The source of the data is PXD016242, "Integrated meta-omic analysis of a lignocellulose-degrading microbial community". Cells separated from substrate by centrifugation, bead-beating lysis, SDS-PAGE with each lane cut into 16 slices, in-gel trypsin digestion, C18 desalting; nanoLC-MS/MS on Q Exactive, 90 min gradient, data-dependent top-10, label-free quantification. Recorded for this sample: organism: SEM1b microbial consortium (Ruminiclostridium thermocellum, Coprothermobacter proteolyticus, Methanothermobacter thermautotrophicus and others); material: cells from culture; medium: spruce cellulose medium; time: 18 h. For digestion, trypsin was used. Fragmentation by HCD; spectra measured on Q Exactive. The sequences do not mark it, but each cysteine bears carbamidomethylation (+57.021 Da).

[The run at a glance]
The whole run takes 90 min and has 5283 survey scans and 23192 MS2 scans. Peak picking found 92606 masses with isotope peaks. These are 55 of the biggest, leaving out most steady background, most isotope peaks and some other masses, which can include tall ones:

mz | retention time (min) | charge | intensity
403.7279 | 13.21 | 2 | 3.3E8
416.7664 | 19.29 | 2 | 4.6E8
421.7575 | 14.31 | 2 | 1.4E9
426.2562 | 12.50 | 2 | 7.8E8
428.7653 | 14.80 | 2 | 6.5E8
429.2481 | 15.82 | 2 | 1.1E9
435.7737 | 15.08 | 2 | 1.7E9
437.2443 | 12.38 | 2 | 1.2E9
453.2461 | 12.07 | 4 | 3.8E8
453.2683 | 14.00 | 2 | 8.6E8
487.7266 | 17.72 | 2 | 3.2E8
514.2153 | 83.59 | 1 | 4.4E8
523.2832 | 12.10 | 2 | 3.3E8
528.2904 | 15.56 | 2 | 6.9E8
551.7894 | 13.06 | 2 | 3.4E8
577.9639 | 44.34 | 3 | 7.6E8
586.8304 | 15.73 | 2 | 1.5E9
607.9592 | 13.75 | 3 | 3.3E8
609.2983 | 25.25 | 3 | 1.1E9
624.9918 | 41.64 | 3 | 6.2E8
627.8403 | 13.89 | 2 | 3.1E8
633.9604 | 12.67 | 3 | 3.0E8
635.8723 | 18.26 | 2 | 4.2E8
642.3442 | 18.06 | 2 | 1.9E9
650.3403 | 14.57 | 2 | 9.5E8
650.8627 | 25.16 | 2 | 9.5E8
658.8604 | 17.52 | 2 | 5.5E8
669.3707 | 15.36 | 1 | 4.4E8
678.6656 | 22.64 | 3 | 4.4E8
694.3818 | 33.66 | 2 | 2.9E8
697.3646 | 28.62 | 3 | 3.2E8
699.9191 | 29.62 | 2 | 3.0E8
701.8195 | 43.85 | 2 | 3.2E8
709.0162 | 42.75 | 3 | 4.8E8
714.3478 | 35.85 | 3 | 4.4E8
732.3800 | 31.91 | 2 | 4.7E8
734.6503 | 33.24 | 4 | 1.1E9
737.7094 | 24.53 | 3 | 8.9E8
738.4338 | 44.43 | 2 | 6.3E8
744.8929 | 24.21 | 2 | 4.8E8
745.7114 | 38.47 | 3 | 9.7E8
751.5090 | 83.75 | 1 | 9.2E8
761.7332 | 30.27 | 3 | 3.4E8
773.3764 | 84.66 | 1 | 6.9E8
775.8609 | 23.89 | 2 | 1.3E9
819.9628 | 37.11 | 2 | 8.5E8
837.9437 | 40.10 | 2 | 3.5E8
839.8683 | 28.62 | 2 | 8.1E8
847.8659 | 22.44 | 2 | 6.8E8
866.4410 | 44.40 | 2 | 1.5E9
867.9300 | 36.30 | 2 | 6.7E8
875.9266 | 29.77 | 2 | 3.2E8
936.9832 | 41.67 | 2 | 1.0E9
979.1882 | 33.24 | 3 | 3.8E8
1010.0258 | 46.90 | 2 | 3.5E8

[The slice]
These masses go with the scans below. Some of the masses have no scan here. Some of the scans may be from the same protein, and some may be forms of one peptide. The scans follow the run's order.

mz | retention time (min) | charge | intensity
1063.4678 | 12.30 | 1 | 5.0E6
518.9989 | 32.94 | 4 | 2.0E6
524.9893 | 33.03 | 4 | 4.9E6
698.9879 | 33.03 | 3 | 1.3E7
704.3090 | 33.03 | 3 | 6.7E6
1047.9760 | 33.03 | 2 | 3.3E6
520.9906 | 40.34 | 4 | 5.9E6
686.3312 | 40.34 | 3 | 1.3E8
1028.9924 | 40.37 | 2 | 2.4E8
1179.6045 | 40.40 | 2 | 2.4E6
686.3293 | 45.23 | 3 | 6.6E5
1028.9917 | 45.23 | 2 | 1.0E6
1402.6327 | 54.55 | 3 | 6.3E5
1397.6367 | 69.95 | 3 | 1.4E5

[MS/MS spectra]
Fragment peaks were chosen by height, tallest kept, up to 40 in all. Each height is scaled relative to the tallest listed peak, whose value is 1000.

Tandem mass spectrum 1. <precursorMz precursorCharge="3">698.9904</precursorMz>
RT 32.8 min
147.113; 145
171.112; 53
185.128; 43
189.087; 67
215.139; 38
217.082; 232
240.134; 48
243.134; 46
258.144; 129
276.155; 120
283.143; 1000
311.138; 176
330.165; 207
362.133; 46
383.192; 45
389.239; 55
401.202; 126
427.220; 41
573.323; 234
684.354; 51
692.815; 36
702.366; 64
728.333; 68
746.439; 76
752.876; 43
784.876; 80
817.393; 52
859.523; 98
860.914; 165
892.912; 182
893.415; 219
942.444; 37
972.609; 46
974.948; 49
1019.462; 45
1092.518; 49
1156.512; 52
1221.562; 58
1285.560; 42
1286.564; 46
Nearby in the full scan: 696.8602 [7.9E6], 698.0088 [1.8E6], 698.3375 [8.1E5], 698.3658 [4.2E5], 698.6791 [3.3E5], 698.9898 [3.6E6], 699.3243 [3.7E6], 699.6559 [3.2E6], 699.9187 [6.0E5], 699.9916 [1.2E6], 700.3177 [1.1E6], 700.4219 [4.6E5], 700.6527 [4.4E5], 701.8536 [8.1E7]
Ions assigned:
  147.113 y1 +K
  276.155 y2 +E
  389.239 y3 +L
  573.323 y5 +PS
  702.366 y6 +E
  1156.512 y10
  1285.560 y11 +E
  692.815 y12²⁺ +V
  728.333 y13²⁺ +A
  784.876 y14²⁺ +L
  892.912 y16²⁺ +SE
  311.138 b2 +FY
  258.144 y2-H2O
  684.354 y6-H2O
  1092.518 y10-CH4SO
  1221.562 y11-CH4SO
  752.876 y14-CH4SO²⁺
  860.914 y16-CH4SO²⁺
  283.143 a2
  171.112 AV internal
  185.128 LA internal
  189.087 SE-CO internal
  215.139 EL-CO internal
  217.082 SE internal
  243.134 EL internal
  330.165 SEL internal
  401.202 SELA internal
  427.220 EPSL internal
  893.415 y16²⁺ iso1
  1286.564 y11 iso1
Peptide call: FYSELAVEGLM(ox)DEPSLEK + a sodium ion in place of a proton (+21.982 Da) (site open)
Est. probability: 0.90
Next best: none close

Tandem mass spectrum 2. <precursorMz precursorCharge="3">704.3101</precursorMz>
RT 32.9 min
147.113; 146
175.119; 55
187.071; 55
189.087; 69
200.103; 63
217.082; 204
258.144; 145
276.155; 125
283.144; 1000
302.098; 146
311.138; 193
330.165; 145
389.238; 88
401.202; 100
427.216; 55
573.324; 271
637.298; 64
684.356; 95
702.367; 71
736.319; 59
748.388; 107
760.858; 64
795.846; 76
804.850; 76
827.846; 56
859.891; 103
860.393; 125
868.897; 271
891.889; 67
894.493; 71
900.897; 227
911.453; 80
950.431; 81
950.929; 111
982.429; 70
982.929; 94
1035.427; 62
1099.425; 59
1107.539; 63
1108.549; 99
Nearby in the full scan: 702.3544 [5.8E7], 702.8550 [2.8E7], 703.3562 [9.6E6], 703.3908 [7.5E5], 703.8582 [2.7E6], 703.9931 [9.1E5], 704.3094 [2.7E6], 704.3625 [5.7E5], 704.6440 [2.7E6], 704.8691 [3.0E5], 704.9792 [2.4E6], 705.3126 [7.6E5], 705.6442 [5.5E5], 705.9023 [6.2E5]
Ions assigned:
  147.113 y1 +K
  276.155 y2 +E
  389.238 y3 +L
  573.324 y5 +PS
  702.367 y6 +E
  736.319 y13²⁺
  900.897 y16²⁺ +SEL
  982.429 y17²⁺ +Y
  311.138 b2 +FY
  258.144 y2-H2O
  684.356 y6-H2O
  868.897 y16-CH4SO²⁺
  891.889 y16-H2O²⁺
  950.431 y17-CH4SO²⁺
  283.144 a2
  189.087 SE-CO internal
  217.082 SE internal
  330.165 SEL internal
  401.202 SELA internal
  427.216 EPSL internal
  950.929 y17-CH4SO²⁺ iso1
  982.929 y17²⁺ iso1
Peptide call: FYSELAVEGLM(ox)DEPSLEK plus a calcium ion in place of two protons (+37.947 Da), site not determined
Est. probability: 0.40
Next best: none close

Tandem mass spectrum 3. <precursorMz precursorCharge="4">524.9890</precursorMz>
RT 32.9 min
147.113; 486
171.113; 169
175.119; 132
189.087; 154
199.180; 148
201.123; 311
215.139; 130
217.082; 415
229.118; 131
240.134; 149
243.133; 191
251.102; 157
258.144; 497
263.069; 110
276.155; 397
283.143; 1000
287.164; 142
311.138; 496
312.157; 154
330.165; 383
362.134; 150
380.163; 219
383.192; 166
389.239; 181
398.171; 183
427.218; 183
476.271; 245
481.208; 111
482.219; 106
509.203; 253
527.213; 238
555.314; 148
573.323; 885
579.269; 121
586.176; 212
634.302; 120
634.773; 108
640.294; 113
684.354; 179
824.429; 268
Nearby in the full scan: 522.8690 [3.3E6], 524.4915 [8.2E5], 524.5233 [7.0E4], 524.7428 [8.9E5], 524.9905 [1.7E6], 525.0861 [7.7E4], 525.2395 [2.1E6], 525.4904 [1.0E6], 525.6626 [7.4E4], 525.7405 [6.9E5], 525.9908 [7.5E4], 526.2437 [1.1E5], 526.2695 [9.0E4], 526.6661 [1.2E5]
Against scan 1, this peptide measures about 1.98 Da heavier. The peaks in common include that scan's b2, y1, y2, y3 and y5.
Ions assigned:
  147.113 y1 +K
  276.155 y2 +E
  389.239 y3 +L
  476.271 y4 +S
  573.323 y5 +P
  287.164 y5²⁺
  311.138 b2 +FY
  398.171 b3 +S
  527.213 b4 +E
  640.294 b5 +L
  258.144 y2-H2O
  555.314 y5-H2O
  684.354 y6-H2O
  380.163 b3-H2O
  509.203 b4-H2O
  283.143 a2
  171.113 AV internal
  189.087 SE-CO internal
  201.123 SL internal
  215.139 EL-CO internal
  217.082 SE internal
  229.118 VE internal
  243.133 EL internal
  251.102 YS internal
  312.157 SEL-H2O internal
  330.165 SEL internal
  427.218 EPSL internal
Peptide call: FYSELAVEGLM(ox)DEPSLEK plus an aluminium ion in place of three protons (+23.958 Da), site not determined
Est. probability: 0.90
Next best: none close

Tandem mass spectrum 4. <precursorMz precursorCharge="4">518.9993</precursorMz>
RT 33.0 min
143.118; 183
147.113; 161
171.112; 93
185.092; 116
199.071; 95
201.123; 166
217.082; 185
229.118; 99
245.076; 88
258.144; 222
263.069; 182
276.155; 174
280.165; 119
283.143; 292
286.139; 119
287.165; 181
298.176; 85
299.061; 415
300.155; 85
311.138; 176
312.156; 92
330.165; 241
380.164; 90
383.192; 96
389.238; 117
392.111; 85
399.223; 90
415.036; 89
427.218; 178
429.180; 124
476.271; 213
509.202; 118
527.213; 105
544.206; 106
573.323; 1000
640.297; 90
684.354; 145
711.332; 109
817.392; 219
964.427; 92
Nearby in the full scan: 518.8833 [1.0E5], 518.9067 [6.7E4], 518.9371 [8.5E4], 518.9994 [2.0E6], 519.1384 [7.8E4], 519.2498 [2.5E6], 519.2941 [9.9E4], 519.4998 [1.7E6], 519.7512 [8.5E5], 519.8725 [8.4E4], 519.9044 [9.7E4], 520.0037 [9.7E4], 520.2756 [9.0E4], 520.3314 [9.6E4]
Against scan 1, the neutral mass is about 21.98 Da lighter. Recurring here: scan 1's b2, y1, y2, y3 and y5.
Ions assigned:
  147.113 y1 +K
  276.155 y2 +E
  389.238 y3 +L
  476.271 y4 +S
  573.323 y5 +P
  287.165 y5²⁺
  817.392 y7 +DE
  964.427 y8 +M(ox)
  311.138 b2 +FY
  527.213 b4 +SE
  640.297 b5 +L
  711.332 b6 +A
  258.144 y2-H2O
  684.354 y6-H2O
  380.164 b3-H2O
  509.202 b4-H2O
  283.143 a2
  143.118 AV-CO internal
  171.112 AV internal
  185.092 PS internal
  199.071 SE-H2O internal
  201.123 SL internal
  217.082 SE internal
  229.118 VE internal
  245.076 DE internal
  263.069 M(ox)D internal
  280.165 PSL-H2O internal
  286.139 VEG internal
  298.176 PSL internal
  300.155 AVE internal
  312.156 SEL-H2O internal
  330.165 SEL internal
  392.111 M(ox)DE internal
  399.223 VEGL internal
  427.218 EPSL internal
Peptide call: FYSELAVEGLM(ox)DEPSLEK
Est. probability: 0.99
Next best: none close

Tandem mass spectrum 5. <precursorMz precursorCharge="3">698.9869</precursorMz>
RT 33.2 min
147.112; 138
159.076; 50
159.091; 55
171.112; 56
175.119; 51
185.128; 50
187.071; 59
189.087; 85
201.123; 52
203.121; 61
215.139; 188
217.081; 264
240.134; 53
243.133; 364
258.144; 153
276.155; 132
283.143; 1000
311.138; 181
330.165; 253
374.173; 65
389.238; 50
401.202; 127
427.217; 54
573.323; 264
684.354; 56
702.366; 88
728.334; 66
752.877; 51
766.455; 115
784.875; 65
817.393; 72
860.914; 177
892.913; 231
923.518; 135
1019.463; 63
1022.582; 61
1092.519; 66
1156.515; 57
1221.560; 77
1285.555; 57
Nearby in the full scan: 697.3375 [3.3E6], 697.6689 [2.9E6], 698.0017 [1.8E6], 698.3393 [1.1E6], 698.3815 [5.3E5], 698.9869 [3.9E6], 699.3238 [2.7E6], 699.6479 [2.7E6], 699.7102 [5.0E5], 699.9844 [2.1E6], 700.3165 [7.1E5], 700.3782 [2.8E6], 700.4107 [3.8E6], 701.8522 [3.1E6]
Same precursor as scan 1 and at about the same time. A modification may sit on another residue here, which would move the fragments between the two sites. Shared peaks include scan 1's y2, y3, y5, y6, y11, y13²⁺, y14²⁺ and y16²⁺.
Ions assigned:
  147.112 y1 +K
  276.155 y2 +E
  389.238 y3 +L
  573.323 y5 +PS
  702.366 y6 +E
  817.393 y7 +D
  1285.555 y11
  728.334 y13²⁺ +AV
  784.875 y14²⁺ +L
  892.913 y16²⁺ +SE
  311.138 b2 +FY
  258.144 y2-H2O
  684.354 y6-H2O
  1221.560 y11-CH4SO
  752.877 y14-CH4SO²⁺
  860.914 y16-CH4SO²⁺
  283.143 a2
  171.112 AV internal
  185.128 LA internal
  189.087 SE-CO internal
  201.123 SL internal
  215.139 EL-CO internal
  217.081 SE internal
  243.133 EL internal
  330.165 SEL internal
  401.202 SELA internal
  427.217 EPSL internal
Peptide call: FYSELAVEGLM(ox)DEPSLEK with a sodium ion in place of a proton (+21.982 Da); the site is not settled
Est. probability: 0.90
Next best: none close

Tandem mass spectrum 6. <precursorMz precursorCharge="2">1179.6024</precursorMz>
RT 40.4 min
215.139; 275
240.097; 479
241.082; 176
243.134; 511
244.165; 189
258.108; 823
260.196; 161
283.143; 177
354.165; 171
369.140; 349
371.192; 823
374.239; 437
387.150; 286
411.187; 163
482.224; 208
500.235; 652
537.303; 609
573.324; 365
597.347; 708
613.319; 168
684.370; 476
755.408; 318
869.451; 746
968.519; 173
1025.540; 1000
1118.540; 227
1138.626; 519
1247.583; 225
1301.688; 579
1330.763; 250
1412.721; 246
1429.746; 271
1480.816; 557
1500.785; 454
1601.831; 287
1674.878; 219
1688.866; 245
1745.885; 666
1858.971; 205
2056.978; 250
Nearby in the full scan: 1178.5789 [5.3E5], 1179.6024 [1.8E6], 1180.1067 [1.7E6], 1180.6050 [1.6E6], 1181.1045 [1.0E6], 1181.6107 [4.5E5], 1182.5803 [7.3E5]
Ions assigned:
  573.324 y5
  1118.540 y10
  1247.583 y11 +E
  2056.978 y18
Peptide call: GIKFYSELAVEGLMDEPSLEK with an M+3 precursor
Est. probability: 0.60
Next best: none close

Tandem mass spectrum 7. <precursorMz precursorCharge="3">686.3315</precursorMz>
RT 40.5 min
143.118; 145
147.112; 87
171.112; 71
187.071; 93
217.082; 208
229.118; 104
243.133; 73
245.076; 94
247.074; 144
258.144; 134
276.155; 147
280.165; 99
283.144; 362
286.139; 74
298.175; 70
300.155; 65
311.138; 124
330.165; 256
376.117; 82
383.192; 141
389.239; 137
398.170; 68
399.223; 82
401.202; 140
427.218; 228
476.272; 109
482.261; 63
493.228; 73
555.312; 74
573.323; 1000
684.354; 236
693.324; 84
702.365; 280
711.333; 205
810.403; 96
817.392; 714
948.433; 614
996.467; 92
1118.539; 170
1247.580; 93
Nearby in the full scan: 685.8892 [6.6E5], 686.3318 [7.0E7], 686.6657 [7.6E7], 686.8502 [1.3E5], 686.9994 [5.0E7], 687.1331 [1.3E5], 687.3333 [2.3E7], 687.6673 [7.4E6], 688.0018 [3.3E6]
Relative to scan 4, this peptide measures about 16.00 Da lighter. Shared peaks include scan 4's b2, b6, y1, y2, y3, y4, y5 and y7. Moved by the same mass: that scan's y8 to 948.433.
Ions assigned:
  147.112 y1 +K
  276.155 y2 +E
  389.239 y3 +L
  476.272 y4 +S
  573.323 y5 +P
  702.365 y6 +E
  817.392 y7 +D
  948.433 y8 +M
  1118.539 y10 +GL
  1247.580 y11 +E
  311.138 b2 +FY
  398.170 b3 +S
  711.333 b6 +ELA
  810.403 b7 +V
  996.467 b9 +EG
  258.144 y2-H2O
  555.312 y5-H2O
  684.354 y6-H2O
  693.324 b6-H2O
  283.144 a2
  143.118 AV-CO internal
  171.112 AV internal
  187.071 EG internal
  217.082 SE internal
  229.118 VE internal
  243.133 EL internal
  245.076 DE internal
  247.074 MD internal
  280.165 PSL-H2O internal
  286.139 VEG internal
  298.175 PSL internal
  300.155 AVE internal
  330.165 SEL internal
  376.117 MDE internal
  399.223 VEGL internal
  401.202 SELA internal
  427.218 EPSL internal
  493.228 YSEL internal
Peptide call: FYSELAVEGLMDEPSLEK
Est. probability: 0.99
Next best: none close

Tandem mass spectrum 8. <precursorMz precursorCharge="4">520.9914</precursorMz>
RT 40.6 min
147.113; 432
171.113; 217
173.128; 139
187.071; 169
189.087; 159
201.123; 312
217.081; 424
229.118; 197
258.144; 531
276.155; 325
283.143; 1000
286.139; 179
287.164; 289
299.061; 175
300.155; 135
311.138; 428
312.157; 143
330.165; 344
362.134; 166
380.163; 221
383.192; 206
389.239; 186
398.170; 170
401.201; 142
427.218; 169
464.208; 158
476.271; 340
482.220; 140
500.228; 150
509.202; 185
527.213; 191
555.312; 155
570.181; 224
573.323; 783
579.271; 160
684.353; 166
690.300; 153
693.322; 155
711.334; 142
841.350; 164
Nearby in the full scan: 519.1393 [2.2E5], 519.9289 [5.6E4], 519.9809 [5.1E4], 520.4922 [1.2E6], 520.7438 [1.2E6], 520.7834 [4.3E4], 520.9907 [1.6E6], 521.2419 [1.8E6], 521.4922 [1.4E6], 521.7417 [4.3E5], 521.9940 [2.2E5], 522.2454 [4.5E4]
Compared with scan 3, the neutral mass is about 15.99 Da lighter. Shared peaks include that scan's b3, b4, y1, y2, y3, y4, y5 and y5²⁺.
Ions assigned:
  147.113 y1 +K
  276.155 y2 +E
  389.239 y3 +L
  476.271 y4 +S
  573.323 y5 +P
  287.164 y5²⁺
  841.350 y7 +D(al)E
  311.138 b2 +FY
  398.170 b3 +S
  527.213 b4 +E
  711.334 b6 +LA
  258.144 y2-H2O
  555.312 y5-H2O
  684.353 y6-H2O
  380.163 b3-H2O
  509.202 b4-H2O
  693.322 b6-H2O
  283.143 a2
  171.113 AV internal
  173.128 SL-CO internal
  187.071 EG internal
  189.087 SE-CO internal
  201.123 SL internal
  217.081 SE internal
  229.118 VE internal
  286.139 VEG internal
  300.155 AVE internal
  312.157 SEL-H2O internal
  330.165 SEL internal
  401.201 SELA internal
  427.218 EPSL internal
Peptide call: FYSELAVEGLMDEPSLEK + an aluminium ion in place of three protons (+23.958 Da) (site open)
Est. probability: 0.90
Next best: none close

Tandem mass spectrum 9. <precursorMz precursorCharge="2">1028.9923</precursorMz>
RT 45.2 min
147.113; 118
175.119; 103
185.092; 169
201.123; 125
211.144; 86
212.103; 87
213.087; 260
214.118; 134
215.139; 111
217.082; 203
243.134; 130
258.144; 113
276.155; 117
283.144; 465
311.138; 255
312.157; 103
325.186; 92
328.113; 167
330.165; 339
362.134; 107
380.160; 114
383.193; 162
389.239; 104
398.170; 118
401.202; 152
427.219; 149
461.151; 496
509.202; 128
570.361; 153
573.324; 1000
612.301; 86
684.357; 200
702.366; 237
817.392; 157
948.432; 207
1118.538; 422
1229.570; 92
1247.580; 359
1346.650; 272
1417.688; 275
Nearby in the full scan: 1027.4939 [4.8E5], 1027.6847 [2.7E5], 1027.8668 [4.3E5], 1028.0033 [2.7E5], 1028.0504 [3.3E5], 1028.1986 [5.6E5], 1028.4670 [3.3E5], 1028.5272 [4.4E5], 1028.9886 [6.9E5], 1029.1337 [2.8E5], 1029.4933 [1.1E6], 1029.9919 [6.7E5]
The same neutral mass as scan 7, at another charge, but 5 min later. Shared peaks include that scan's y2, y3, y5, y6, y7, y8, y10 and y11.
Ions assigned:
  147.113 y1 +K
  276.155 y2 +E
  389.239 y3 +L
  573.324 y5 +PS
  702.366 y6 +E
  817.392 y7 +D
  948.432 y8 +M
  1118.538 y10 +GL
  1247.580 y11 +E
  1346.650 y12 +V
  1417.688 y13 +A
  311.138 b2 +FY
  398.170 b3 +S
  258.144 y2-H2O
  684.357 y6-H2O
  1229.570 y11-H2O
  380.160 b3-H2O
  509.202 b4-H2O
  283.144 a2
  185.092 PS internal
  201.123 SL internal
  215.139 EL-CO internal
  217.082 SE internal
  243.134 EL internal
  312.157 SEL-H2O internal
  330.165 SEL internal
  401.202 SELA internal
  427.219 EPSL internal
Peptide call: FYSELAVEGLMDEPSLEK
Est. probability: 0.99
Next best: none close

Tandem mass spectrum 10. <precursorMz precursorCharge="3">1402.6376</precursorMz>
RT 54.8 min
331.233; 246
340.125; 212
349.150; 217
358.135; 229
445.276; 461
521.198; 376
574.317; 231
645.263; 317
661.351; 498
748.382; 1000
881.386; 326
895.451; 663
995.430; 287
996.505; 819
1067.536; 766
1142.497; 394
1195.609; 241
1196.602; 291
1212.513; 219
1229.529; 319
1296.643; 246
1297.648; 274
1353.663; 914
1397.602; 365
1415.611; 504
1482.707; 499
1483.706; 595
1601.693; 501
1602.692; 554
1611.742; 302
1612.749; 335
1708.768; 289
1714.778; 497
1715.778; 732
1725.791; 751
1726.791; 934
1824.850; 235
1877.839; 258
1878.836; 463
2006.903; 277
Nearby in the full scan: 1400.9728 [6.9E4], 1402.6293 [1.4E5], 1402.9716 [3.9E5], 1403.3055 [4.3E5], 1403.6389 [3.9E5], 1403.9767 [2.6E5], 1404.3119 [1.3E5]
Ions assigned:
  331.233 y3 +ALK
  445.276 y4 +N
  574.317 y5 +E
  661.351 y6 +S
  748.382 y7 +S
  895.451 y8 +F
  996.505 y9 +T
  1067.536 y10 +A
  1296.643 y12 +TQ
  1353.663 y13 +G
  1482.707 y14 +E
  1611.742 y15 +E
  1725.791 y16 +N
  1824.850 y17 +V
  645.263 b5
  881.386 b7 +VH
  995.430 b8 +N
  1142.497 b9 +F
  1229.529 b10 +S
  1415.611 b11 +W
  1601.693 b12 +W
  1714.778 b13 +I
  1877.839 b14 +Y
  1708.768 y16-NH3
  1212.513 b10-NH3
  1397.602 b11-H2O
  349.150 NFS internal
  1297.648 y12 iso1
  1483.706 y14 iso1
  1602.692 b12 iso1
  1612.749 y15 iso1
  1715.778 b13 iso1
  1726.791 y16 iso1
  1878.836 b14 iso1
Peptide call: NDW(ox)NVVHNFSWWIYGAGGDFVNEEGTQATFSSENALK
Est. probability: 0.70
Next best: none close

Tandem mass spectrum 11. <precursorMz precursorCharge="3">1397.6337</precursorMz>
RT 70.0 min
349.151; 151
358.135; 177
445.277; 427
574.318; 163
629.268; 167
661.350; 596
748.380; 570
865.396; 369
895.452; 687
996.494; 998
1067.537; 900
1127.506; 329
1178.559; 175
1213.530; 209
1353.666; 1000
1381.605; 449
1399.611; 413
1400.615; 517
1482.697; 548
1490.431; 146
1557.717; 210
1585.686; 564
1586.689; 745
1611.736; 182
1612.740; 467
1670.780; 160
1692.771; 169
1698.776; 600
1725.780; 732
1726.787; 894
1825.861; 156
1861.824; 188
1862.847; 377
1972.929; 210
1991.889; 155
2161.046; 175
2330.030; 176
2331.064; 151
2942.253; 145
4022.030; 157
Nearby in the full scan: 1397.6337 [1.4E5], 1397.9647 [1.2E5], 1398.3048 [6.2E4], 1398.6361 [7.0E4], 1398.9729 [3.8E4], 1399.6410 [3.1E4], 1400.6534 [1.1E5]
Ions assigned:
  445.277 y4
  574.318 y5 +E
  661.350 y6 +S
  748.380 y7 +S
  895.452 y8 +F
  996.494 y9 +T
  1067.537 y10 +A
  1353.666 y13 +GTQ
  1482.697 y14 +E
  1611.736 y15 +E
  1726.787 y16 +N(deam)
  1825.861 y17 +V
  1972.929 y18 +F
  2330.030 y23
  629.268 b5
  865.396 b7 +VH
  1213.530 b10 +NFS
  1399.611 b11 +W
  1585.686 b12 +W
  1698.776 b13 +I
  1861.824 b14 +Y
  1178.559 y11-NH3
  1381.605 b11-H2O
  1670.780 a13
  349.151 NFS internal
  1400.615 b11 iso1
  1586.689 b12 iso1
Peptide call: NDWNVVHNFSWWIYGAGGDFVN(deam)EEGTQATFSSENALK
Est. probability: 0.60
Next best: NDWNVVHNFSWWIYGAGGDFVNEEGTQATFSSENALK with an M+1 precursor, 0.20
The 1 Da shift has two readings: isotope or deamidation.

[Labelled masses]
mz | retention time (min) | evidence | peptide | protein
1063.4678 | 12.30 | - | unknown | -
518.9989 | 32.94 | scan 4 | FYSELAVEGLM(ox)DEPSLEK | Extracellular solute-binding protein family 1 (A3DE73)
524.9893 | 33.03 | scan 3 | FYSELAVEGLM(ox)DEPSLEK with an aluminium ion in place of three protons (+23.958 Da); the site is not settled | Extracellular solute-binding protein family 1 (A3DE73)
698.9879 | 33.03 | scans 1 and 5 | FYSELAVEGLM(ox)DEPSLEK plus a sodium ion in place of a proton (+21.982 Da), site not determined | Extracellular solute-binding protein family 1 (A3DE73)
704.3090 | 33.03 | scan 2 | FYSELAVEGLM(ox)DEPSLEK with a calcium ion in place of two protons (+37.947 Da) (unlocalised) (only a guess) | Extracellular solute-binding protein family 1 (A3DE73), if the peptide is right
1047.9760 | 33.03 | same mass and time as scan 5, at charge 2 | FYSELAVEGLM(ox)DEPSLEK with a sodium ion in place of a proton (+21.982 Da); the site is not settled | Extracellular solute-binding protein family 1 (A3DE73)
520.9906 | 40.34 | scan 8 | FYSELAVEGLMDEPSLEK and an aluminium ion in place of three protons (+23.958 Da), position not fixed by the fragments | Extracellular solute-binding protein family 1 (A3DE73)
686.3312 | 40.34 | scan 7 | FYSELAVEGLMDEPSLEK | Extracellular solute-binding protein family 1 (A3DE73)
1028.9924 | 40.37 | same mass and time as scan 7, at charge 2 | FYSELAVEGLMDEPSLEK | Extracellular solute-binding protein family 1 (A3DE73)
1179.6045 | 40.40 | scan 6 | GIKFYSELAVEGLMDEPSLEK with an M+3 precursor (uncertain) | Extracellular solute-binding protein family 1 (A3DE73), if the peptide is right
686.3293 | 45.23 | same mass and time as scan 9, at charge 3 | FYSELAVEGLMDEPSLEK | Extracellular solute-binding protein family 1 (A3DE73)
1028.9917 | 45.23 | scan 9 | FYSELAVEGLMDEPSLEK | Extracellular solute-binding protein family 1 (A3DE73)
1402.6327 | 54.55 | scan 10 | NDW(ox)NVVHNFSWWIYGAGGDFVNEEGTQATFSSENALK (uncertain) | Extracellular solute-binding protein family 1 (A3DE73), if the peptide is right
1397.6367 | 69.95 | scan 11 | NDWNVVHNFSWWIYGAGGDFVN(deam)EEGTQATFSSENALK (uncertain) | Extracellular solute-binding protein family 1 (A3DE73)

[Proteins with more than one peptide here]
- Scans 1, 3, 4, 5, 7, 8, 9 and 11: 2 peptides of Extracellular solute-binding protein family 1 (Cthe_1020, A3DE73, Acetivibrio thermocellus). These scans cover residues 217-253 and 257-274 of its 459 residues. Scans 2, 6 and 10 may belong here too.